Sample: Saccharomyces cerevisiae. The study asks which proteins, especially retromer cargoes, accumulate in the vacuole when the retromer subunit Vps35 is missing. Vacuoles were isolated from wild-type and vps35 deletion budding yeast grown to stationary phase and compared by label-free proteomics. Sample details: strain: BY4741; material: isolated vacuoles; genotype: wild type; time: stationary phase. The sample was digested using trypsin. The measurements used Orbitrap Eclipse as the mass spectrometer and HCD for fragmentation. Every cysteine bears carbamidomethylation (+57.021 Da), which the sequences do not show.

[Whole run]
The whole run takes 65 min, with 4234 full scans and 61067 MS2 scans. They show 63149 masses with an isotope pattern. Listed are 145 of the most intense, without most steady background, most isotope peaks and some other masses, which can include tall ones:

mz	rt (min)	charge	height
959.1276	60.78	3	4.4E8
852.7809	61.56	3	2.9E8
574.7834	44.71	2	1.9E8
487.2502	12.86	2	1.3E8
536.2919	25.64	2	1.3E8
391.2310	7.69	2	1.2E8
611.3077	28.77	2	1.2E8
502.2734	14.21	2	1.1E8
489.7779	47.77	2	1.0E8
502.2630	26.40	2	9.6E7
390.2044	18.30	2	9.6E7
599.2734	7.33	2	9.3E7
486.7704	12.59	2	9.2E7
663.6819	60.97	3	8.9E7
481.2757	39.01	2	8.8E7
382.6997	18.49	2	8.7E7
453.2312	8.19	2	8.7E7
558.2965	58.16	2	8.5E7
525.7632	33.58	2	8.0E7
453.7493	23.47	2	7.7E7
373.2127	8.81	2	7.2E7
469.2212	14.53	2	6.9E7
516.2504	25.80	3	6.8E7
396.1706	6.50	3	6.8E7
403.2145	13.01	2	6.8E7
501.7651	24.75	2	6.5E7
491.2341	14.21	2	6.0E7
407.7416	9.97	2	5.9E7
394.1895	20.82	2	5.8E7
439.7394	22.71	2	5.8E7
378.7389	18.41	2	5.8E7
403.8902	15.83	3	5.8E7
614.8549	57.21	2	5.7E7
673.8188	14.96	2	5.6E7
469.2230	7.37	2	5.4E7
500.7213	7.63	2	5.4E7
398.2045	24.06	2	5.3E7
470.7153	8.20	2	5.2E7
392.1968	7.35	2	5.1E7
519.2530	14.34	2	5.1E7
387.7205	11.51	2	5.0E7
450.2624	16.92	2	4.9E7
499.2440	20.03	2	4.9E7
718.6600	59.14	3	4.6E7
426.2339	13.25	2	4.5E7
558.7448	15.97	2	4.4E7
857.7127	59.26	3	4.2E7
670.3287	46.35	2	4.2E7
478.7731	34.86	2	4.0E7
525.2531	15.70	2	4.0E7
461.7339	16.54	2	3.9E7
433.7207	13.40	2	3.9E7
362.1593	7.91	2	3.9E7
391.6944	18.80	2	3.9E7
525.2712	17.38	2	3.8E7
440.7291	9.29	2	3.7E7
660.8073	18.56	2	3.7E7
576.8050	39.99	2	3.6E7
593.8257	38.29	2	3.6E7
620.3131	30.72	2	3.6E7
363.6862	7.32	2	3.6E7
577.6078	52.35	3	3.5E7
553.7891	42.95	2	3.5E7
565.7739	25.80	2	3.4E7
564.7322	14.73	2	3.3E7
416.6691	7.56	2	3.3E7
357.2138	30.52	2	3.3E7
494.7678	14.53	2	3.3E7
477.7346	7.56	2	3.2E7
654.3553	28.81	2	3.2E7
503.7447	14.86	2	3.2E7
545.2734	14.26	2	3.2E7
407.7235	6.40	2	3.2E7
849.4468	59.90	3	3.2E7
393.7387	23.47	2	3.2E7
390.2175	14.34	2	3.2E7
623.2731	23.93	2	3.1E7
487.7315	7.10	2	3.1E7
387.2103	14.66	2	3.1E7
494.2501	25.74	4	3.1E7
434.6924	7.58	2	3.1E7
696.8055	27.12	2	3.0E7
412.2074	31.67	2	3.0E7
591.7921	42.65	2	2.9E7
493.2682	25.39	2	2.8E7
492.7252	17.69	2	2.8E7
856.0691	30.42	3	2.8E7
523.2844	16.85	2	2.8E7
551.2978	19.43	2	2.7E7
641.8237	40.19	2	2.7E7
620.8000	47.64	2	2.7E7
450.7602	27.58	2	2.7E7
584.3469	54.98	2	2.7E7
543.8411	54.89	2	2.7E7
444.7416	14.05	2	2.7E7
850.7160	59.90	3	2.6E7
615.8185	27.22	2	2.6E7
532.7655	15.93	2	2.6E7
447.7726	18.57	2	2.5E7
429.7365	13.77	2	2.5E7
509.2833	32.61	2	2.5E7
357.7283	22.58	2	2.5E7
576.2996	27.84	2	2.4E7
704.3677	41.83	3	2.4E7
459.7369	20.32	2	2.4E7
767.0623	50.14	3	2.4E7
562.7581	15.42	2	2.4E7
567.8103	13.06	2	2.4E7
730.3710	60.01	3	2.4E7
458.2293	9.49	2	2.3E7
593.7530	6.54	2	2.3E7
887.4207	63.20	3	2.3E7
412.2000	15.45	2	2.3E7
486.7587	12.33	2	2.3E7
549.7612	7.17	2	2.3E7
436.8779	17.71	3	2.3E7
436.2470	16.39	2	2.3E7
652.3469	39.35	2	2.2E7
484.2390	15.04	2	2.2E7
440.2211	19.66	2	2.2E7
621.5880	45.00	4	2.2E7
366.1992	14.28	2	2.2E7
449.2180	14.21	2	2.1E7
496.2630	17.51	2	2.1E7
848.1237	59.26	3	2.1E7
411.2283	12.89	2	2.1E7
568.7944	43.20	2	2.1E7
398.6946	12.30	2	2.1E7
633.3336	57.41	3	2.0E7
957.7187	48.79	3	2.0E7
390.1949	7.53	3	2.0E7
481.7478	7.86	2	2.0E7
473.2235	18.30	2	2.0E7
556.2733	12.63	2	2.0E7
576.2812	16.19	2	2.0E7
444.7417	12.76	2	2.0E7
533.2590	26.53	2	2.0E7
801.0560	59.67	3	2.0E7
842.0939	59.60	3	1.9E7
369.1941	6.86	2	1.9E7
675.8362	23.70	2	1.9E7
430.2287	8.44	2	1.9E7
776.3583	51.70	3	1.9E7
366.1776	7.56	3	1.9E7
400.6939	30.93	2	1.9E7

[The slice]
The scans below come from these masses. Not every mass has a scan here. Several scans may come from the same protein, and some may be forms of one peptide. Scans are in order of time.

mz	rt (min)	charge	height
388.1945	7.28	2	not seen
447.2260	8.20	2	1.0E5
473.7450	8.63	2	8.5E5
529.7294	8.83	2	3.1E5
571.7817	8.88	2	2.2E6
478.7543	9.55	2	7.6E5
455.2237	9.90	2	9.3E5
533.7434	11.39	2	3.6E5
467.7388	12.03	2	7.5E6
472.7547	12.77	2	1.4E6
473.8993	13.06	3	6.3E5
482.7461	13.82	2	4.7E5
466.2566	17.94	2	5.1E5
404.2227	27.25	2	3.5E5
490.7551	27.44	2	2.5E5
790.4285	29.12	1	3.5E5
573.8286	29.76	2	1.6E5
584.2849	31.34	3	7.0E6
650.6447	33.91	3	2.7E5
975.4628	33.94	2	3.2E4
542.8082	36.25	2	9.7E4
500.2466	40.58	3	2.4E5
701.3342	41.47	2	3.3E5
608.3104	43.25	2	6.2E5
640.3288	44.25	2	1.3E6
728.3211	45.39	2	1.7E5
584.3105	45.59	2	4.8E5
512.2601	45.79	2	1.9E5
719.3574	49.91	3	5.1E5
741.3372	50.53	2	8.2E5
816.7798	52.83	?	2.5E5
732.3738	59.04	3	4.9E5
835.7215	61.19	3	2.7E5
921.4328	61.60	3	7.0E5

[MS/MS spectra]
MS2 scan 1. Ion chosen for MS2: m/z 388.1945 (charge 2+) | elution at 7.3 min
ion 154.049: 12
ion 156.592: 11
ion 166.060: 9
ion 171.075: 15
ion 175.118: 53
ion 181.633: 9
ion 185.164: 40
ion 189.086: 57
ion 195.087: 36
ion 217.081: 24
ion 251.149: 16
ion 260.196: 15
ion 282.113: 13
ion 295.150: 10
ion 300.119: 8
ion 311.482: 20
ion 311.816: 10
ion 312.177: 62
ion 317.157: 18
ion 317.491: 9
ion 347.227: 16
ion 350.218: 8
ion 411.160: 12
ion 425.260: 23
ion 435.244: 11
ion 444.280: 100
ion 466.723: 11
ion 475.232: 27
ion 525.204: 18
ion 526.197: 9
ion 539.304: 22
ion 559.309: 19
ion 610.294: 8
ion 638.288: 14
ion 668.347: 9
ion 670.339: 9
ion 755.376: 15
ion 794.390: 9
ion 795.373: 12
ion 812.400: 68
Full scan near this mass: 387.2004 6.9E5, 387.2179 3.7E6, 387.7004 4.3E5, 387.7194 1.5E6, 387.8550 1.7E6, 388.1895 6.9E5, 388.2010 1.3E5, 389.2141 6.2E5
Top hit: SEDPSLK
ID confidence: high
Identified fragments:
m/z 189.086: a2
m/z 217.081: b2
m/z 260.196: y2
m/z 300.119: internal DPS
m/z 347.227: y3
m/z 444.280: y4
m/z 559.309: y5
m/z 670.339: y6-H2O
Further peaks fit a co-eluting peptide: VIHGSENLHR (3+, m/z 387.87): y1 175.118, y2 312.177, b3 350.218, y3 425.260, y4 539.304, y5 668.347, y6 755.376, y7 812.400

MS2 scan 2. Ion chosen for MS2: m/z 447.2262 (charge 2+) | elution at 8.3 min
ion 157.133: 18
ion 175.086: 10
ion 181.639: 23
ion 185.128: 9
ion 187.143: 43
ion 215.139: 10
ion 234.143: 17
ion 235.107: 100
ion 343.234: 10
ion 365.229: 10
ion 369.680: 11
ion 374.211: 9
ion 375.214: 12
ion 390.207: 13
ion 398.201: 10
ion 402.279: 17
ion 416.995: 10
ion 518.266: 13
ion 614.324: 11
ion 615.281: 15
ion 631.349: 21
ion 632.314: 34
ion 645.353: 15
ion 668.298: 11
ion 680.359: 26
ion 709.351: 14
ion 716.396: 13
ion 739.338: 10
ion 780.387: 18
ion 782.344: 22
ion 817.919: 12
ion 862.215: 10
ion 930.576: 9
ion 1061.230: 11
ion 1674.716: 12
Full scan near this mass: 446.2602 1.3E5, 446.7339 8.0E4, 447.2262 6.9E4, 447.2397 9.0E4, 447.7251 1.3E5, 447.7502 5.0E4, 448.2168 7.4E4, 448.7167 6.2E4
Top hit: none found

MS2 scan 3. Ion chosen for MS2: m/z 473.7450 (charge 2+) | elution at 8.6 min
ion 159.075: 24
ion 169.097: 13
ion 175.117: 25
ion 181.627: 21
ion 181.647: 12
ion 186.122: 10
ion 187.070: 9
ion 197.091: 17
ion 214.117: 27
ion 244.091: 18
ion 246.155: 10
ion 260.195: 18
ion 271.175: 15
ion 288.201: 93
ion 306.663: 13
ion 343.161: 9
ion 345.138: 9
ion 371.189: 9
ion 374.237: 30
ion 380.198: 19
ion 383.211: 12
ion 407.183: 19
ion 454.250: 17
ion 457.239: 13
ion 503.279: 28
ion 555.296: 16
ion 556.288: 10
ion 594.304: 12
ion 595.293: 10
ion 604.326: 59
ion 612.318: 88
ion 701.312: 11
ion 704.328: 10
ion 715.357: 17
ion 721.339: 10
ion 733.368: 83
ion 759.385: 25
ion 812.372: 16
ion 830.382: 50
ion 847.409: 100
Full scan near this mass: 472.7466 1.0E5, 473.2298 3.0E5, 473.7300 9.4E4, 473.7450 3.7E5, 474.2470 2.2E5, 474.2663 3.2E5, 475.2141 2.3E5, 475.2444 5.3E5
Top hit: VNETENLK
ID confidence: very high
Identified fragments:
m/z 186.122: a2
m/z 197.091: b2-NH3
m/z 214.117: b2
m/z 244.091: internal NE
m/z 260.195: y2
m/z 343.161: b3
m/z 345.138: internal NET
m/z 374.237: y3
m/z 503.279: y4
m/z 604.326: y5
m/z 715.357: y6-H2O
m/z 733.368: y6
m/z 830.382: y7-NH3
m/z 847.409: y7

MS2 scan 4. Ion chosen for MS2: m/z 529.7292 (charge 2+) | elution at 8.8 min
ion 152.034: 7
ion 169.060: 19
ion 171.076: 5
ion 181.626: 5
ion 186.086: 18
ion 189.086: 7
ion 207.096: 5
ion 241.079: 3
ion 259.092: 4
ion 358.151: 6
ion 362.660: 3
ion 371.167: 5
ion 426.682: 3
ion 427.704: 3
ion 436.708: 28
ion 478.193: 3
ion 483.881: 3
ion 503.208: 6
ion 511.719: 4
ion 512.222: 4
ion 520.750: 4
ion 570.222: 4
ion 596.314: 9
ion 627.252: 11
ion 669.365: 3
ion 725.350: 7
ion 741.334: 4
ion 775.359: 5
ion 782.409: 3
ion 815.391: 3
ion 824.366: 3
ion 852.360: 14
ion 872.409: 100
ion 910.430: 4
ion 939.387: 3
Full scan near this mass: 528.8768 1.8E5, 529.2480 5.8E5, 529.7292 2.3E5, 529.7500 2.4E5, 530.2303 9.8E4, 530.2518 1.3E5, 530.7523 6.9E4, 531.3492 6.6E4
Top hit: YGHPDGPQST
ID confidence: very high
Identified fragments:
m/z 189.086: y2-H2O
m/z 207.096: y2
m/z 358.151: b3
m/z 362.660: b7++
m/z 426.682: b8++
m/z 570.222: b5
m/z 627.252: b6
m/z 824.366: a8
m/z 852.360: b8
m/z 939.387: b9

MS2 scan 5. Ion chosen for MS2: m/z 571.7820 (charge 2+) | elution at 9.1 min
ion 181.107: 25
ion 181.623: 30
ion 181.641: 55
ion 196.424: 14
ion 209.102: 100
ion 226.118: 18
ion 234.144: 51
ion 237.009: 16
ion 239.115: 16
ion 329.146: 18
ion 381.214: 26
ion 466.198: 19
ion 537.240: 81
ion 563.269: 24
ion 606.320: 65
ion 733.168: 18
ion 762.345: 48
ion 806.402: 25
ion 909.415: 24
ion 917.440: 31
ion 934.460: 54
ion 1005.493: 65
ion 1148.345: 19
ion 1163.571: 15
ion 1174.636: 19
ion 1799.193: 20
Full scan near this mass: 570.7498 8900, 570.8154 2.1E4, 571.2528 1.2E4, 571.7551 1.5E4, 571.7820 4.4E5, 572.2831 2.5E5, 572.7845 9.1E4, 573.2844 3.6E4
Top hit: HAQEAPQFSK
ID confidence: very high
Identified fragments:
m/z 181.107: a2
m/z 209.102: b2
m/z 226.118: internal PQ
m/z 234.144: y2
m/z 329.146: internal AQE
m/z 381.214: y3
m/z 466.198: b4
m/z 537.240: b5
m/z 563.269: p-NH3++
m/z 606.320: y5
m/z 762.345: b7
m/z 806.402: y7
m/z 909.415: b8
m/z 917.440: y8-NH3
m/z 934.460: y8
m/z 1005.493: y9

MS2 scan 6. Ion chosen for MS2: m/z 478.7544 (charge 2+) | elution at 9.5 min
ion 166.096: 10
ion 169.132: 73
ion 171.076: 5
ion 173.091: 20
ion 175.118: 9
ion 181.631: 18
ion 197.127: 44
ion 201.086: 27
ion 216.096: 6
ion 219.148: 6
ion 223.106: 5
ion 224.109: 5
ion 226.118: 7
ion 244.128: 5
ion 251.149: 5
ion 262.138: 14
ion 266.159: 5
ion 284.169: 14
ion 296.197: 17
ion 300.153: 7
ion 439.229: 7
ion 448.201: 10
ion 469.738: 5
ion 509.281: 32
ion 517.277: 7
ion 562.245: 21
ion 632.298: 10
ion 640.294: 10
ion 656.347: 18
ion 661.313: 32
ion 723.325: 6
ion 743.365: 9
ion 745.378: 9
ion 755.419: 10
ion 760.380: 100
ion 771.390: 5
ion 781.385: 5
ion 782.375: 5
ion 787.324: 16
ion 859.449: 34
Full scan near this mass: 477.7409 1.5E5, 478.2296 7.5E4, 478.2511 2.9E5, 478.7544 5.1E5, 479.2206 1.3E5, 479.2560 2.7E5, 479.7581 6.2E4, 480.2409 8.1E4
Top hit: PVVVNGEDK
ID confidence: very high
Identified fragments:
m/z 169.132: a2
m/z 197.127: b2
m/z 244.128: y2-H2O
m/z 262.138: y2
m/z 296.197: b3
m/z 448.201: y4
m/z 562.245: y5
m/z 661.313: y6
m/z 760.380: y7
m/z 859.449: y8

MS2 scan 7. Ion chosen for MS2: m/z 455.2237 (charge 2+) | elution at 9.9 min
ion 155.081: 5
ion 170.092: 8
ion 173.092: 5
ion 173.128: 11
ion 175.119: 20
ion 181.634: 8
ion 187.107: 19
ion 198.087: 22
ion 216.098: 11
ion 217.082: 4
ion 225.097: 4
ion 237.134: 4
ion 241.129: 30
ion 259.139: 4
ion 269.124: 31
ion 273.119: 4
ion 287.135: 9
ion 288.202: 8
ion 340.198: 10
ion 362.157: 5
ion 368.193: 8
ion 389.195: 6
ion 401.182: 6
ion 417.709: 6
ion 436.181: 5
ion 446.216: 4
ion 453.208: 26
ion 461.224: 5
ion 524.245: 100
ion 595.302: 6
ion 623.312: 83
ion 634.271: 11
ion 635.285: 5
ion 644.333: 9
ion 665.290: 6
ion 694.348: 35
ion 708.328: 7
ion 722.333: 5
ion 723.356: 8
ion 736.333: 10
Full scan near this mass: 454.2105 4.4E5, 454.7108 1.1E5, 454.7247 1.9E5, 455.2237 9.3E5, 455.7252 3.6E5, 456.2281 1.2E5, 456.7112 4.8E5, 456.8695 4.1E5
Top hit: GGTAVAYDR
ID confidence: very high
Identified fragments:
m/z 155.081: internal TA-H2O
m/z 173.092: internal TA
m/z 175.119: y1
m/z 198.087: b3-H2O
m/z 216.098: b3
m/z 259.139: a4
m/z 269.124: b4-H2O
m/z 273.119: y2-NH3
m/z 287.135: b4
m/z 368.193: b5-H2O
m/z 389.195: y7-H2O++
m/z 417.709: y8-H2O++
m/z 436.181: y3-NH3
m/z 446.216: p-H2O++
m/z 453.208: y3
m/z 524.245: y4
m/z 623.312: y5
m/z 694.348: y6

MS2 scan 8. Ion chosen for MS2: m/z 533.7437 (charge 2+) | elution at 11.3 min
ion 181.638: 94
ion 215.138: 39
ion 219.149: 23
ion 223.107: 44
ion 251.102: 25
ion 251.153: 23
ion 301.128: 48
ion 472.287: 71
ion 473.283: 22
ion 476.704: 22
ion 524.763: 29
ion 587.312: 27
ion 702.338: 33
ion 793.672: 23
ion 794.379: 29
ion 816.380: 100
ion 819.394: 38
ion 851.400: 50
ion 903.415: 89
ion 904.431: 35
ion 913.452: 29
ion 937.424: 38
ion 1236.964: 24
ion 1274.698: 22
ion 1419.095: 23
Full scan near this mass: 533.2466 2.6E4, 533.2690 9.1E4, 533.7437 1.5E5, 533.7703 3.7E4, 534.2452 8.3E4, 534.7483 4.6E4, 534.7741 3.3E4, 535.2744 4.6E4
Top hit: YSNDDTRPV
ID confidence: very high
Identified fragments:
m/z 215.138: y2
m/z 223.107: a2
m/z 251.102: b2
m/z 472.287: y4
m/z 587.312: y5
m/z 702.338: y6
m/z 816.380: y7
m/z 903.415: y8

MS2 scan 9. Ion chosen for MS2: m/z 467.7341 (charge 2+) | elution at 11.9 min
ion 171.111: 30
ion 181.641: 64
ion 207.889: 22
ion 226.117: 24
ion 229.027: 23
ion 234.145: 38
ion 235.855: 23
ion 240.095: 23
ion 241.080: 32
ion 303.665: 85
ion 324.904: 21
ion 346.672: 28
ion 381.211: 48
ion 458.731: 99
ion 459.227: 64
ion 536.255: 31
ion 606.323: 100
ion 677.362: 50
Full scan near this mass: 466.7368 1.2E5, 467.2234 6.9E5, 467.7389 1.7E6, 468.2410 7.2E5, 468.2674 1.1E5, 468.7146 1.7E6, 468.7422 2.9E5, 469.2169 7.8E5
Compared with scan 5, this peptide measures about 208.10 Da lighter. Recurring here: scan 5's y2, y3 and y5.
Top hit: QEAPQFSK
ID confidence: very high
Identified fragments:
m/z 226.117: internal PQ
m/z 234.145: y2
m/z 240.095: b2-H2O
m/z 241.080: b2-NH3
m/z 303.665: y5++
m/z 381.211: y3
m/z 458.731: p-H2O++
m/z 459.227: p-NH3++
m/z 536.255: b5-H2O
m/z 606.323: y5
m/z 677.362: y6

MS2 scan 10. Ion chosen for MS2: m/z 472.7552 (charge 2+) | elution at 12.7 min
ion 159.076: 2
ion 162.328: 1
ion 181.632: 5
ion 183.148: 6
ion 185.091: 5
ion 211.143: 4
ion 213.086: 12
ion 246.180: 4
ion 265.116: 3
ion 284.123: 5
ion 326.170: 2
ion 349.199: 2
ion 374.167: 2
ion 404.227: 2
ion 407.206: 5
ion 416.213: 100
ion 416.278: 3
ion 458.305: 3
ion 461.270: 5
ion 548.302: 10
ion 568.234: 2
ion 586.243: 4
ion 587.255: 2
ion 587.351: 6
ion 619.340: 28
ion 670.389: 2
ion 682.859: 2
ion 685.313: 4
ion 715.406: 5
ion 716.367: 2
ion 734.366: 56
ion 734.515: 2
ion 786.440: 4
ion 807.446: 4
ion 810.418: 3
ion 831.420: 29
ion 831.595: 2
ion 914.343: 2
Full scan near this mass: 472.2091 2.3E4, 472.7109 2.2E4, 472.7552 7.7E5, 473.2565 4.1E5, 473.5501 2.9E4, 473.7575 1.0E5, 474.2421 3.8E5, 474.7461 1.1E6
Top hit: LPDASSQVK
ID confidence: very high
Identified fragments:
m/z 159.076: internal AS
m/z 183.148: a2
m/z 185.091: internal PD-CO
m/z 211.143: b2
m/z 213.086: internal PD
m/z 246.180: y2
m/z 284.123: internal PDA
m/z 326.170: b3
m/z 374.167: internal ASSQ
m/z 407.206: y8-H2O++
m/z 416.213: y8++
m/z 461.270: y4
m/z 548.302: y5
m/z 586.243: internal PDASSQ
m/z 619.340: y6
m/z 734.366: y7
m/z 831.420: y8

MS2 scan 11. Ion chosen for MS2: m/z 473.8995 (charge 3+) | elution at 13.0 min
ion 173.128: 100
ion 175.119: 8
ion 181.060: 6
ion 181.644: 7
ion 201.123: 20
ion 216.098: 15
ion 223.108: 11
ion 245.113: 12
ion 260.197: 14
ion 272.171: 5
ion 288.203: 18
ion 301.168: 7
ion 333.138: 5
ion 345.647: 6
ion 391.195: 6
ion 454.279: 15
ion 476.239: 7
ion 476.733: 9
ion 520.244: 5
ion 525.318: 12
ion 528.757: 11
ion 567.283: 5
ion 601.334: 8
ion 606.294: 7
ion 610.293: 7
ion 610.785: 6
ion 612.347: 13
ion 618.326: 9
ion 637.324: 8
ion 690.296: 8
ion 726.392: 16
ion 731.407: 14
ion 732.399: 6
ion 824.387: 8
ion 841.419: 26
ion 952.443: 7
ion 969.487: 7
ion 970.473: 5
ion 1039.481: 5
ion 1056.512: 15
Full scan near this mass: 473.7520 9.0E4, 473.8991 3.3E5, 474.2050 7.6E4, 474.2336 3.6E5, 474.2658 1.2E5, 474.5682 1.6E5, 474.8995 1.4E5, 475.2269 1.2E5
Top hit: SIYSQDNSAGHIK
ID confidence: very high
Identified fragments:
m/z 173.128: a2
m/z 201.123: b2
m/z 216.098: internal SQ
m/z 260.197: y2
m/z 454.279: y4
m/z 476.239: y9-H2O++
m/z 476.733: y9-NH3++
m/z 520.244: y10-NH3++
m/z 525.318: y5
m/z 528.757: y10++
m/z 610.293: y11++
m/z 612.347: y6
m/z 726.392: y7
m/z 824.387: y8-NH3
m/z 841.419: y8
m/z 952.443: y9-NH3
m/z 969.487: y9
m/z 1039.481: y10-NH3
m/z 1056.512: y10

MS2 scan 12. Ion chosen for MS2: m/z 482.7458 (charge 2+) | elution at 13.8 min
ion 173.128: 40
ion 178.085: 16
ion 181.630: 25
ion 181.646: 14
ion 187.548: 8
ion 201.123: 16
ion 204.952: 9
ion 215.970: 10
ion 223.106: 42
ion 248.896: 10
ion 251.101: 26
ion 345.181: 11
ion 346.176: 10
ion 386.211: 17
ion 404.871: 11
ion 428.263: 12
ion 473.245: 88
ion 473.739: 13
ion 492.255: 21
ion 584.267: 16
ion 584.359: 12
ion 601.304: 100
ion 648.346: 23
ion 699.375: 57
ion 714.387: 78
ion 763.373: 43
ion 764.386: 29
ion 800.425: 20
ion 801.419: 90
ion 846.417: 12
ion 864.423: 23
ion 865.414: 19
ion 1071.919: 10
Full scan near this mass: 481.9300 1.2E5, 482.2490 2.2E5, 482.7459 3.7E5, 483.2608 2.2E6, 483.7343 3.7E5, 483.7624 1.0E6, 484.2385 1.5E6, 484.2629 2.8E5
Top hit: YSIQSGGPR
ID confidence: very high
Identified fragments:
m/z 173.128: internal SI-CO
m/z 201.123: internal SI
m/z 223.106: a2
m/z 251.101: b2
m/z 346.176: b3-H2O
m/z 386.211: y4
m/z 473.245: y5
m/z 473.739: p-H2O++
m/z 601.304: y6
m/z 714.387: y7
m/z 801.419: y8

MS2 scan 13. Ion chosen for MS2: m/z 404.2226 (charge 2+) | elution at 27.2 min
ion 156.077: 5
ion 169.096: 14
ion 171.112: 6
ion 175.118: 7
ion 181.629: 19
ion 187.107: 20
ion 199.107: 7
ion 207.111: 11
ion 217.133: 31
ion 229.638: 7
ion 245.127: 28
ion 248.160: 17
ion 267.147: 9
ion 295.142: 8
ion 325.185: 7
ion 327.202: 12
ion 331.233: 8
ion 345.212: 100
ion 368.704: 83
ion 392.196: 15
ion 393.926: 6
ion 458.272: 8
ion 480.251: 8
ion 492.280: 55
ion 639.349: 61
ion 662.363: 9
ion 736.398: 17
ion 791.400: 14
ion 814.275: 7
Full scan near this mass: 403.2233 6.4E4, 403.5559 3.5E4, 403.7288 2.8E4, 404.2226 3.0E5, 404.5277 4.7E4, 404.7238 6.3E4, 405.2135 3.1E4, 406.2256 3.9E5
Top hit: APFFPTK
ID confidence: very high
Identified fragments:
m/z 169.096: b2
m/z 171.112: internal PT-CO
m/z 199.107: internal PT
m/z 217.133: internal PF-CO
m/z 245.127: internal PF
m/z 248.160: y2
m/z 267.147: internal FF-CO
m/z 295.142: internal FF
m/z 327.202: y3-H2O
m/z 345.212: y3
m/z 368.704: y6++
m/z 392.196: internal PFF
m/z 492.280: y4
m/z 639.349: y5
m/z 736.398: y6

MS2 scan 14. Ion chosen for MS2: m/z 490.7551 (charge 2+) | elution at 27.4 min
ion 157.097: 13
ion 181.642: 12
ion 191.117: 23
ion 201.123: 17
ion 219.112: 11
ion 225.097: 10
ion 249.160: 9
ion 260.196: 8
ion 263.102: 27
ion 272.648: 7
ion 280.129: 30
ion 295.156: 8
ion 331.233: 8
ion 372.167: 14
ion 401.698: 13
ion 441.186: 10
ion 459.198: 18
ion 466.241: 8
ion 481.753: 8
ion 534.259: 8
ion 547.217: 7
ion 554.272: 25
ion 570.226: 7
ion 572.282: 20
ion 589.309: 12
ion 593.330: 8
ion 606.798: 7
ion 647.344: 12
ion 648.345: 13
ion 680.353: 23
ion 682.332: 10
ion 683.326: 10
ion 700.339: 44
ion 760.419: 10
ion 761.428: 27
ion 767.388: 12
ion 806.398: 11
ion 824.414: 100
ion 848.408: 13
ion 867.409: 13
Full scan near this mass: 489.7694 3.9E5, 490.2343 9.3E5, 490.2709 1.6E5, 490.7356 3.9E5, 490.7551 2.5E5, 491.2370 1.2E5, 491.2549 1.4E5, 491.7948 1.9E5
Top hit: GVGSSFDALK
ID confidence: very high
Identified fragments:
m/z 157.097: b2
m/z 260.196: y2
m/z 331.233: y3
m/z 481.753: p-H2O++
m/z 593.330: y5
m/z 680.353: y6
m/z 767.388: y7
m/z 806.398: y8-H2O
m/z 824.414: y8

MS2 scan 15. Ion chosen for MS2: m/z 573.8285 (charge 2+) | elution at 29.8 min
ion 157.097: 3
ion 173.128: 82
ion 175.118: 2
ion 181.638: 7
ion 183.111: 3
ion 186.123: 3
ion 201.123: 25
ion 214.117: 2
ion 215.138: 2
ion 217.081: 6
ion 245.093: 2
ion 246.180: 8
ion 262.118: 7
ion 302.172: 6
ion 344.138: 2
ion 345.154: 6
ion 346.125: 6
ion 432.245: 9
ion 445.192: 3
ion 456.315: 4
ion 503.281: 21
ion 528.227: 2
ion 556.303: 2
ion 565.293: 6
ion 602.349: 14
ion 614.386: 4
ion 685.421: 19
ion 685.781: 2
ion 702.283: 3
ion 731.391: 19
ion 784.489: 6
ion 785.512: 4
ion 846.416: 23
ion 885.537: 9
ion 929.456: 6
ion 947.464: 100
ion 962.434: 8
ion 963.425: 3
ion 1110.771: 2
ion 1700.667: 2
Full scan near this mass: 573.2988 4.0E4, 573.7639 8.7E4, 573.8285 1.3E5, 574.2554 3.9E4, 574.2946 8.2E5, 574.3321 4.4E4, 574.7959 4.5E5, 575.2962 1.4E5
Top hit: FNTVAASPIVK
ID confidence: high
Identified fragments:
m/z 245.093: b2-NH3
m/z 246.180: y2
m/z 262.118: b2
m/z 345.154: b3-H2O
m/z 456.315: y4
m/z 614.386: y6
m/z 685.421: y7
m/z 784.489: y8
m/z 885.537: y9

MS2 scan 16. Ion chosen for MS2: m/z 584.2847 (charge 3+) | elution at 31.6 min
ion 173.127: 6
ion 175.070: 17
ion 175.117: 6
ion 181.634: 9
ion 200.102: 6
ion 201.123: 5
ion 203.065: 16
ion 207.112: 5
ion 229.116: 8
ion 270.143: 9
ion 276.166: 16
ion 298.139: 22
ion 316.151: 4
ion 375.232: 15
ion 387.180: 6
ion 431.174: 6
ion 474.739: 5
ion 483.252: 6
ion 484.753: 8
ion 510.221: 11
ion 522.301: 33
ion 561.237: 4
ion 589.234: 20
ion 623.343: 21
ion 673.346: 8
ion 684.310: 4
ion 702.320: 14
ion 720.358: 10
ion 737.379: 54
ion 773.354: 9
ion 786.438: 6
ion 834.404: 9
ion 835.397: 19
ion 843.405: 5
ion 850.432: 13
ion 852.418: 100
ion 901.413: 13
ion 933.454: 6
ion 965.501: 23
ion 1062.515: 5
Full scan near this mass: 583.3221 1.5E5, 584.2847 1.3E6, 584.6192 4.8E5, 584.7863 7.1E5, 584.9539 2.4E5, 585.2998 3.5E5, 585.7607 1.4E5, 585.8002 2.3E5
Top hit: SHSNYLAQINIDM[Oxidation]TK
ID confidence: high
Identified fragments:
m/z 387.180: b7++
m/z 510.221: y4
m/z 561.237: a5
m/z 589.234: b5
m/z 673.346: y6-CH4SO
m/z 684.310: b6-H2O
m/z 702.320: b6
m/z 720.358: y12++
m/z 773.354: b7
m/z 786.438: y7-CH4SO
m/z 850.432: y7
m/z 901.413: b8

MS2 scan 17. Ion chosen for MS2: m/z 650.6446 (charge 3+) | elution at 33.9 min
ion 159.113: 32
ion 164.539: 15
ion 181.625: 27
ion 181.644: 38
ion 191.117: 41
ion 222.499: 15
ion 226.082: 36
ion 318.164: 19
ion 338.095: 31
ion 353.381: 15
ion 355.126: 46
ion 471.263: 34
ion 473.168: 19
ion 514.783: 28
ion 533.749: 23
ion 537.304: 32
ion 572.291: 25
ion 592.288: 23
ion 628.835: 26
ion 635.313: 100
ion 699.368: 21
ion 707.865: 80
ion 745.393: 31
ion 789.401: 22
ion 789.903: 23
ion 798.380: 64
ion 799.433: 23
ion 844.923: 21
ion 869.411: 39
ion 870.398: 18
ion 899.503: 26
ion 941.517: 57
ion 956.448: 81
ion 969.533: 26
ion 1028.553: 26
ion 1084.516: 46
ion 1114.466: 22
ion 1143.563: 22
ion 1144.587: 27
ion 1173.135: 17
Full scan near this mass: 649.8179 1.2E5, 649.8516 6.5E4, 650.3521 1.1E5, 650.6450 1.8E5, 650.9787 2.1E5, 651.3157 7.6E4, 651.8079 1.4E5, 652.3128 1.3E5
Top hit: ENEYGTLDSPGHLYQVK
ID confidence: high
Identified fragments:
m/z 226.082: b2-H2O
m/z 355.126: b3-H2O
m/z 471.263: y8++
m/z 514.783: y9++
m/z 537.304: y4
m/z 572.291: y10++
m/z 628.835: y11++
m/z 707.865: y13++
m/z 789.401: y14++
m/z 789.903: y14++ isotope
m/z 844.923: y15-H2O++
m/z 941.517: y8
m/z 1028.553: y9
m/z 1143.563: y10

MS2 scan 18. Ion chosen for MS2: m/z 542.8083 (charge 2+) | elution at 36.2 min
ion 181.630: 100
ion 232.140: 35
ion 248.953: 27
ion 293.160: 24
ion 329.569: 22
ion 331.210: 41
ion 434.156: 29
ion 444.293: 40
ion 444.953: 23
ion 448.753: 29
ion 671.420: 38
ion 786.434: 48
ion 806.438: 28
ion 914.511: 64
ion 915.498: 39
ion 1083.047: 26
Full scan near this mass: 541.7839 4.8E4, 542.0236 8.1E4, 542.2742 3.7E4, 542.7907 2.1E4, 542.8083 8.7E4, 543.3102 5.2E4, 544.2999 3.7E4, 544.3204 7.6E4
Top hit: GLQDNLLVGR
ID confidence: very high
Identified fragments:
m/z 232.140: y2
m/z 331.210: y3
m/z 444.293: y4
m/z 448.753: y8-H2O++
m/z 671.420: y6
m/z 914.511: y8

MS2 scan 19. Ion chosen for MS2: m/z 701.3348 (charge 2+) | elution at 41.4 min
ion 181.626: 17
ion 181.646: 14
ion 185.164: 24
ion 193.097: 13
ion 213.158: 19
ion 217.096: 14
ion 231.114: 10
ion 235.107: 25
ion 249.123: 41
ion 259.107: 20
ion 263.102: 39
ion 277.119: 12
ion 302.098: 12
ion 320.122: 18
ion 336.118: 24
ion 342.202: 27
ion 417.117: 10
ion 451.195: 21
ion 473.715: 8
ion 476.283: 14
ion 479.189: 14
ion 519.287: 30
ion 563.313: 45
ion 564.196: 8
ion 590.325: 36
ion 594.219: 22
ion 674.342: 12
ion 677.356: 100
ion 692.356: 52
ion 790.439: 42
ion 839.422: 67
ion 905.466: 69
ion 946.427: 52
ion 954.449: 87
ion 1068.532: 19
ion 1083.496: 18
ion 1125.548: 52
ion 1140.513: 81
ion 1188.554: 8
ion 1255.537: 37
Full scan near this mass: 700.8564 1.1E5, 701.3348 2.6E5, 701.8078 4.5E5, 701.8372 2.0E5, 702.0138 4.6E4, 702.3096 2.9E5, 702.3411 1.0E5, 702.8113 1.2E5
Top hit: EFGYDISAGSISR
ID confidence: very high
Identified fragments:
m/z 249.123: a2
m/z 259.107: b2-H2O
m/z 277.119: b2
m/z 336.118: internal GYD
m/z 479.189: b4-H2O
m/z 519.287: y5
m/z 590.325: y6
m/z 594.219: b5-H2O
m/z 677.356: y7
m/z 790.439: y8
m/z 905.466: y9
m/z 1068.532: y10
m/z 1125.548: y11
m/z 1140.513: b11

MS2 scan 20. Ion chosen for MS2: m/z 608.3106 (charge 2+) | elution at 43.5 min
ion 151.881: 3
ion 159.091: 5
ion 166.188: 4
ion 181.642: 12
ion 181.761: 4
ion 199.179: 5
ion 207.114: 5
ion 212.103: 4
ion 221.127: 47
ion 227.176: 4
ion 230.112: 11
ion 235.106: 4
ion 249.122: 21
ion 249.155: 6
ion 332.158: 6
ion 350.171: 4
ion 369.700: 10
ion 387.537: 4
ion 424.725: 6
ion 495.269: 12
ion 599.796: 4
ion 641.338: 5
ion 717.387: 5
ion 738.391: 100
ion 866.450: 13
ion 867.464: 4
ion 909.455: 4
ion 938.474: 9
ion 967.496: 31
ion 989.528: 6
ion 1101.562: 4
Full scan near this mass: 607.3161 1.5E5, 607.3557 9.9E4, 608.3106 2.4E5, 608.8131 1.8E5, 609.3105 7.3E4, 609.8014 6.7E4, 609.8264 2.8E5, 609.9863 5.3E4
Top hit: TFTQPFFTAR
ID confidence: high
Identified fragments:
m/z 212.103: internal TQ-H2O
m/z 221.127: a2
m/z 230.112: internal TQ
m/z 249.122: b2
m/z 332.158: b3-H2O
m/z 350.171: b3
m/z 369.700: y6++
m/z 424.725: y7-H2O++
m/z 599.796: p-NH3++
m/z 641.338: y5
m/z 738.391: y6
m/z 866.450: y7
m/z 967.496: y8

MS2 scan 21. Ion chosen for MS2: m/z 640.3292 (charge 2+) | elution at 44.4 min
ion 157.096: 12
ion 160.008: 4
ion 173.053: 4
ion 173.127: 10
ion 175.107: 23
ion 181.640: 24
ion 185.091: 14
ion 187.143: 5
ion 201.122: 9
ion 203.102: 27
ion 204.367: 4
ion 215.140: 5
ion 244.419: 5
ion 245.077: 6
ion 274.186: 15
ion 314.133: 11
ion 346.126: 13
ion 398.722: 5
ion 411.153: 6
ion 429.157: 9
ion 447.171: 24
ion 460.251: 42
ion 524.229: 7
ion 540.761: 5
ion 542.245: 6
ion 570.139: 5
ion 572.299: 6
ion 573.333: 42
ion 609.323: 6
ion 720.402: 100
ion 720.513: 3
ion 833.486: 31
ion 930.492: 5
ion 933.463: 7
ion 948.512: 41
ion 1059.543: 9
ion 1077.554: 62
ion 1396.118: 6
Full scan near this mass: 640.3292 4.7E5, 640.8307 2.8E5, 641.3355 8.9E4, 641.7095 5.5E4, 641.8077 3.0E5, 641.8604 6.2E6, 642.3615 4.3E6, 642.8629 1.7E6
Top hit: TTEDIFLGEVR
ID confidence: very high
Identified fragments:
m/z 175.107: a2
m/z 185.091: b2-H2O
m/z 203.102: b2
m/z 245.077: internal ED
m/z 274.186: y2
m/z 314.133: b3-H2O
m/z 346.126: internal TED
m/z 429.157: b4-H2O
m/z 447.171: b4
m/z 460.251: y4
m/z 542.245: b5-H2O
m/z 573.333: y5
m/z 720.402: y6
m/z 833.486: y7
m/z 948.512: y8
m/z 1059.543: y9-H2O
m/z 1077.554: y9

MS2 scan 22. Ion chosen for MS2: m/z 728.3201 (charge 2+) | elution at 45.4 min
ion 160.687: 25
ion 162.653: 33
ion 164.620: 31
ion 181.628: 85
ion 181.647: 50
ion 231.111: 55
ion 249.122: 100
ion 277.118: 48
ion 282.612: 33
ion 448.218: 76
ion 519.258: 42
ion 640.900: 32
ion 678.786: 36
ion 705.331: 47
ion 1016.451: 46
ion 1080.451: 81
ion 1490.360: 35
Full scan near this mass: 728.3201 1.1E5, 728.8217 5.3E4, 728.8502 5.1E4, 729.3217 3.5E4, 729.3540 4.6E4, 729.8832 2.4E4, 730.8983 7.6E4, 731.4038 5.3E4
Top hit: EFVNNM[Oxidation]WAWDK
ID confidence: very high
Identified fragments:
m/z 249.122: a2
m/z 277.118: b2
m/z 448.218: y3
m/z 519.258: y4
m/z 705.331: y5
m/z 1016.451: y8-CH4SO
m/z 1080.451: y8

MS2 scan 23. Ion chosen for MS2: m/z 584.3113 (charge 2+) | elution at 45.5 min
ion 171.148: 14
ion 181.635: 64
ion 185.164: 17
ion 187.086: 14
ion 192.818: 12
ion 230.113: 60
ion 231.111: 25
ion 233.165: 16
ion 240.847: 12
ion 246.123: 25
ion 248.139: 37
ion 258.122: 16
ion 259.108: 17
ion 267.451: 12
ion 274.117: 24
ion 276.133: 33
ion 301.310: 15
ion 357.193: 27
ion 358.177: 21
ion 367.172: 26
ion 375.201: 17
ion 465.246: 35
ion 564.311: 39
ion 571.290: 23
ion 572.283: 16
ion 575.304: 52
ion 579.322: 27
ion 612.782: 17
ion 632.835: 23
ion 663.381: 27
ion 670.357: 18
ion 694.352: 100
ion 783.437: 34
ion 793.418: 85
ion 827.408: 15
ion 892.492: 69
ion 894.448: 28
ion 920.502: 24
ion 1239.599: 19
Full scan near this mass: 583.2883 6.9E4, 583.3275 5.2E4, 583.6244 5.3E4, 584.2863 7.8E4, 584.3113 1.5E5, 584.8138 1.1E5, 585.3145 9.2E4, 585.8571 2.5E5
Top hit: QFVVDVLHPN
ID confidence: very high
Identified fragments:
m/z 230.113: y2
m/z 248.139: a2
m/z 258.122: b2-H2O
m/z 259.108: b2-NH3
m/z 276.133: b2
m/z 357.193: b3-H2O
m/z 358.177: b3-NH3
m/z 367.172: y3
m/z 375.201: b3
m/z 465.246: internal DVLH
m/z 571.290: b5-H2O
m/z 575.304: p-H2O++
m/z 579.322: y5
m/z 670.357: b6-H2O
m/z 694.352: y6
m/z 783.437: b7-H2O
m/z 793.418: y7
m/z 892.492: y8
m/z 920.502: b8-H2O

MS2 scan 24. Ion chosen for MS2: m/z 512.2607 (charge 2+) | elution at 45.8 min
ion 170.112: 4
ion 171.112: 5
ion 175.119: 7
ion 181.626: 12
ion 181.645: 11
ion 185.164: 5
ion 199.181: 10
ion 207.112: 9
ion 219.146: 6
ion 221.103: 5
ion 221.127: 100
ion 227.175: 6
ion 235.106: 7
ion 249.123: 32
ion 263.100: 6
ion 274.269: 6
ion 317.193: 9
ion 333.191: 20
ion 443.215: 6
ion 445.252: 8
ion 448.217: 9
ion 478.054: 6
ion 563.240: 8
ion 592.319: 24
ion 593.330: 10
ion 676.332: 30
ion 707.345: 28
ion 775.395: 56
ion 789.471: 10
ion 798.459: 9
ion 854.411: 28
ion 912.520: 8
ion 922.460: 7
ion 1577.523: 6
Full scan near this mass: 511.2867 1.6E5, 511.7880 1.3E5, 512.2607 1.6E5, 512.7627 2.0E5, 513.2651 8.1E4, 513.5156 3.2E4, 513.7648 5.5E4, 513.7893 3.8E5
Top hit: TFVLDDWK
ID confidence: very high
Identified fragments:
m/z 221.127: a2
m/z 249.123: b2
m/z 333.191: y2
m/z 448.217: y3
m/z 563.240: y4
m/z 676.332: y5
m/z 775.395: y6
m/z 922.460: y7

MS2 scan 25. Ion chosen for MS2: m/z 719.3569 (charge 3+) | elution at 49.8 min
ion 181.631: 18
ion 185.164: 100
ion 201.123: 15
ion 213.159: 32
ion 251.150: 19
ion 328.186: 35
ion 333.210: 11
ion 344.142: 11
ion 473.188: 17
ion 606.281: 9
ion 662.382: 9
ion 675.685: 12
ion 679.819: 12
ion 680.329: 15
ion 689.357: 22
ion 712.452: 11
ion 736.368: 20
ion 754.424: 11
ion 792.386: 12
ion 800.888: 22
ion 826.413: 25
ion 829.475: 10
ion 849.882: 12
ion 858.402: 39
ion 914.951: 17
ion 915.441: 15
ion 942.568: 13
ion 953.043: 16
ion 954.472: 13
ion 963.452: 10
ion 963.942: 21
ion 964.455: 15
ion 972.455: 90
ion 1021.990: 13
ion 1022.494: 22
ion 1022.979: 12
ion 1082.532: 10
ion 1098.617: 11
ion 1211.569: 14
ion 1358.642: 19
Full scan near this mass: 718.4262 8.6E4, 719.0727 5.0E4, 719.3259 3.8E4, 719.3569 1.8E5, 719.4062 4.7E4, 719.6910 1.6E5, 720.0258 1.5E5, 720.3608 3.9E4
Top hit: LVDLDELFEQQHNNQSVK
ID confidence: very high
Identified fragments:
m/z 185.164: a2
m/z 213.159: b2
m/z 328.186: b3
m/z 333.210: y3
m/z 344.142: internal DLD
m/z 473.188: internal DLDE
m/z 679.819: y11++
m/z 689.357: y6
m/z 736.368: y12++
m/z 800.888: y13++
m/z 826.413: y7
m/z 849.882: y14-NH3++
m/z 858.402: y14++
m/z 914.951: y15++
m/z 954.472: y8
m/z 963.452: y16-H2O++
m/z 963.942: y16-NH3++
m/z 972.455: y16++
m/z 1021.990: y17++
m/z 1022.494: y17++ isotope
m/z 1082.532: y9
m/z 1211.569: y10
m/z 1358.642: y11

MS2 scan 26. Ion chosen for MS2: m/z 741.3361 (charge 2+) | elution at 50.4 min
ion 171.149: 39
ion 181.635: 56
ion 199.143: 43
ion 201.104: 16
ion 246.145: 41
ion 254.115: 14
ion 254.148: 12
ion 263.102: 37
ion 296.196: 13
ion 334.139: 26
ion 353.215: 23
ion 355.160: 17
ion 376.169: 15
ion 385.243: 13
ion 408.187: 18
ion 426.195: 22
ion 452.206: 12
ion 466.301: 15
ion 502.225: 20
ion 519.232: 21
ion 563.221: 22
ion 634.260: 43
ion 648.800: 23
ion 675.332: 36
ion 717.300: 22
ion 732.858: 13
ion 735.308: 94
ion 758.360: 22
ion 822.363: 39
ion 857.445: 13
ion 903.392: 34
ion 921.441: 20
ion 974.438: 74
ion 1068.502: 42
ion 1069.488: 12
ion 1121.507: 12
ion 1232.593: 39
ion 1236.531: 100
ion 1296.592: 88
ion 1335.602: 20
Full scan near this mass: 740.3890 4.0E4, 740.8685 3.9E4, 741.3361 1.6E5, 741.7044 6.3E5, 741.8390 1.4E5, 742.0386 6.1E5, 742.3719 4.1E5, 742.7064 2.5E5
Top hit: DFYHATPAAFDVQ
ID confidence: very high
Identified fragments:
m/z 246.145: y2
m/z 263.102: b2
m/z 334.139: internal AFD
m/z 452.206: b8++
m/z 502.225: internal PAAFD
m/z 519.232: internal FYHA
m/z 563.221: b4
m/z 634.260: b5
m/z 717.300: b6-H2O
m/z 735.308: b6
m/z 903.392: b8
m/z 974.438: b9
m/z 1121.507: b10
m/z 1236.531: b11
m/z 1335.602: b12

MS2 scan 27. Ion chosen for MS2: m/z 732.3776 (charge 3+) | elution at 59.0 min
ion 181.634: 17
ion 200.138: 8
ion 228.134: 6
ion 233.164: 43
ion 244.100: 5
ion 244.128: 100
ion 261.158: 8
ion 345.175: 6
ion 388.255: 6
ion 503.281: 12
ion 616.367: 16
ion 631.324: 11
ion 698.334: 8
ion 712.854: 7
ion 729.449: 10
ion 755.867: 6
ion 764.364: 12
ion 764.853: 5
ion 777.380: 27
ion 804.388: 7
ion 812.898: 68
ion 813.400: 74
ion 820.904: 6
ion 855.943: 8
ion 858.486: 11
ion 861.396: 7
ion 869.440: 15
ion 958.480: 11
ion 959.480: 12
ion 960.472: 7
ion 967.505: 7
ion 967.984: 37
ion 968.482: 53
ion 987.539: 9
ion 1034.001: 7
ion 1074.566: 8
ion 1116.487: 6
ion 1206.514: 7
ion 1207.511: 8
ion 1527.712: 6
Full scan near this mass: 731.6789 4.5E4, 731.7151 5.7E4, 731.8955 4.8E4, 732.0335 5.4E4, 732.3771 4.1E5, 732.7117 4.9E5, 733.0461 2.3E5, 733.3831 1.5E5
Top hit: NLLNFGHSIGHAYEAILTPQ
ID confidence: high
Identified fragments:
m/z 200.138: a2
m/z 228.134: b2
m/z 244.128: y2
m/z 345.175: y3
m/z 631.324: b12++
m/z 712.854: b13++
m/z 777.380: b14++
m/z 804.388: b15-NH3++
m/z 812.898: b15++
m/z 813.400: b15++ isotope
m/z 869.440: b16++
m/z 967.505: b18-H2O++
m/z 967.984: b18-NH3++
m/z 968.482: b18-NH3++ isotope

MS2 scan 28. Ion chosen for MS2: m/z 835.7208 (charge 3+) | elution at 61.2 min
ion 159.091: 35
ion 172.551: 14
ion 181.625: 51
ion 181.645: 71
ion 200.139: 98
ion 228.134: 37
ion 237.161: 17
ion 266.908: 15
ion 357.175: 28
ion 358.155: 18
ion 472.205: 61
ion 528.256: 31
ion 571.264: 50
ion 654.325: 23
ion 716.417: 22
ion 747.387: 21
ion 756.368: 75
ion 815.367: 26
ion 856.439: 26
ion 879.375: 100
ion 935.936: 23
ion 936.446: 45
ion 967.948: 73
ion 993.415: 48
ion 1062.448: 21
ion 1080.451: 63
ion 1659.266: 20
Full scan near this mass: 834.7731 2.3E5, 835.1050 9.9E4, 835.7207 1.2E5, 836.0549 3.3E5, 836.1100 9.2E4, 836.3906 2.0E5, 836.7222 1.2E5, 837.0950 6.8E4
Top hit: NIEDVPPFWLDVSNPTEEEM[Oxidation]K
ID confidence: high
Identified fragments:
m/z 159.091: imm. W
m/z 200.139: a2
m/z 228.134: b2
m/z 357.175: b3
m/z 472.205: b4
m/z 528.256: internal PPFW
m/z 571.264: b5
m/z 756.368: internal PPFWLD
m/z 879.375: y7
m/z 967.948: y16++
m/z 993.415: y8
m/z 1062.448: y9-H2O
m/z 1080.451: y9

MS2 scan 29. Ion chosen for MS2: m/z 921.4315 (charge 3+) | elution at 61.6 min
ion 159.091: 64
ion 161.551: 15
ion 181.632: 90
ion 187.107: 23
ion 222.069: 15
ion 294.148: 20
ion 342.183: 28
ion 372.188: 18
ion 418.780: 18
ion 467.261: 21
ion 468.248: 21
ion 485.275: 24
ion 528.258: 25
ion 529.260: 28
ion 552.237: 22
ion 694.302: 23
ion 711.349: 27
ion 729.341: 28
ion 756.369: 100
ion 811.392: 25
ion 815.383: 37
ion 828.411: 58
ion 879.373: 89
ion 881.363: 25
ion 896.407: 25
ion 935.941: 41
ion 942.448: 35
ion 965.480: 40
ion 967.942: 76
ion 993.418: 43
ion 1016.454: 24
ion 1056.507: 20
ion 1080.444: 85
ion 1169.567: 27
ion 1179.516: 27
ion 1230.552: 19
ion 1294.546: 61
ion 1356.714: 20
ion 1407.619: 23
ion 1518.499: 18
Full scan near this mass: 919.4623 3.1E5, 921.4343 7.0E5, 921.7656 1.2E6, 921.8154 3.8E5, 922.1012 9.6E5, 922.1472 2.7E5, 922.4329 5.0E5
Compared with scan 28, the neutral mass is about 257.13 Da heavier. The peaks in common include that scan's y7, y8, y9 and y16++. Moved by the same mass: scan 28's b2 to 485.275 (b5 here), b4 to 729.341 (b7 here), b5 to 828.411 (b8 here).
Top hit: SVANIEDVPPFWLDVSNPTEEEM[Oxidation]K
ID confidence: very high
Identified fragments:
m/z 159.091: imm. W
m/z 187.107: b2
m/z 294.148: y2
m/z 342.183: internal PPF
m/z 372.188: b4
m/z 467.261: b5-H2O
m/z 468.248: b5-NH3
m/z 485.275: b5
m/z 528.258: internal PPFW
m/z 552.237: y4
m/z 729.341: b7
m/z 756.369: internal PPFWLD
m/z 811.392: b8-NH3
m/z 828.411: b8
m/z 879.373: y7
m/z 935.941: y16-CH4SO++
m/z 967.942: y16++
m/z 993.418: y8
m/z 1016.454: y9-CH4SO
m/z 1080.444: y9
m/z 1169.567: b11
m/z 1179.516: y10
m/z 1230.552: y11-CH4SO
m/z 1294.546: y11
m/z 1407.619: y12

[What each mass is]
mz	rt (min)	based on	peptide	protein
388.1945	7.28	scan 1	SEDPSLK	MNR2
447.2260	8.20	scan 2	no label	-
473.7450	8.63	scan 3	VNETENLK	MNR2
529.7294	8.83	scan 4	YGHPDGPQST	SEC63
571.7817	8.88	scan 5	HAQEAPQFSK	FMP52
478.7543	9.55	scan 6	PVVVNGEDK	TEF4
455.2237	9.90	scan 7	GGTAVAYDR	PFK2
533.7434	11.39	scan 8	YSNDDTRPV	TEF4
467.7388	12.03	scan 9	QEAPQFSK	FMP52
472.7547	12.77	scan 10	LPDASSQVK	POR1
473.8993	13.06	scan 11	SIYSQDNSAGHIK	MNR2
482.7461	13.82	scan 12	YSIQSGGPR	LCB2
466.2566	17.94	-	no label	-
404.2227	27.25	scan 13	APFFPTK	SEC63
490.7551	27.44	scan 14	GVGSSFDALK	POR1
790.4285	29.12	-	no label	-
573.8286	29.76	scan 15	FNTVAASPIVK	TEF4
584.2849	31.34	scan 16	SHSNYLAQINIDM[Oxidation]TK	MNR2
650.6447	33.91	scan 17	ENEYGTLDSPGHLYQVK	LCB2
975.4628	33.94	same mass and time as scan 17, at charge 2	ENEYGTLDSPGHLYQVK	LCB2
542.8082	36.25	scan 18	GLQDNLLVGR	MNR2
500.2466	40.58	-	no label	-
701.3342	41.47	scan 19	EFGYDISAGSISR	POR1
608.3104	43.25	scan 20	TFTQPFFTAR	POR1
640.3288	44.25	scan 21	TTEDIFLGEVR	MNR2
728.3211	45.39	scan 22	EFVNNM[Oxidation]WAWDK	TEF4
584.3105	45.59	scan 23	QFVVDVLHPN	RPS24A
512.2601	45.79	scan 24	TFVLDDWK	TEF4 (or a close relative)
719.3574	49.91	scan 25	LVDLDELFEQQHNNQSVK	ARO1
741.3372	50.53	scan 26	DFYHATPAAFDVQ	POR1
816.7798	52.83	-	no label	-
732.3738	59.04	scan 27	NLLNFGHSIGHAYEAILTPQ	ARO1
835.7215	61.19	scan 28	NIEDVPPFWLDVSNPTEEEM[Oxidation]K	MNR2
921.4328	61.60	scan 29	SVANIEDVPPFWLDVSNPTEEEM[Oxidation]K	MNR2

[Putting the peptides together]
- Scans 1, 3, 11, 16, 18, 21, 28 and 29: 8 peptides of Manganese resistance protein MNR2 (MNR2, P35724). These scans cover residues 89-95, 341-348, 384-393, 444-456, 489-512, 524-534 and 885-899 of its 969 residues.
- Scans 4 and 13: 2 peptides of Protein translocation protein SEC63 (SEC63, P14906). These scans cover residues 195-204 and 502-508 of its 663 residues.
- Scans 5 and 9: 2 peptides of Protein FMP52, mitochondrial (FMP52, P40008). These scans cover residues 19-28 of its 231 residues.
- Scans 6, 8, 15, 22 and 24: 5 peptides of Elongation factor 1-gamma 2 (TEF4, P36008). These scans cover residues 189-199, 262-269, 272-280 and 384-403 of its 412 residues. 1 of the peptides could also come from a close relative.
- Scans 10, 14, 19, 20 and 26: 5 peptides of Non-selective voltage-gated ion channel 1 (POR1, P04840). These scans cover residues 20-32, 115-124, 152-164, 226-234 and 258-267 of its 283 residues.
- Scans 12 and 17: 2 peptides of Serine palmitoyltransferase 2 (LCB2, P40970). These scans cover residues 25-41 and 186-194 of its 561 residues.
- Scans 25 and 27: 2 peptides of Pentafunctional AROM polypeptide (ARO1, P08566). These scans cover residues 273-292 and 916-933 of its 1588 residues.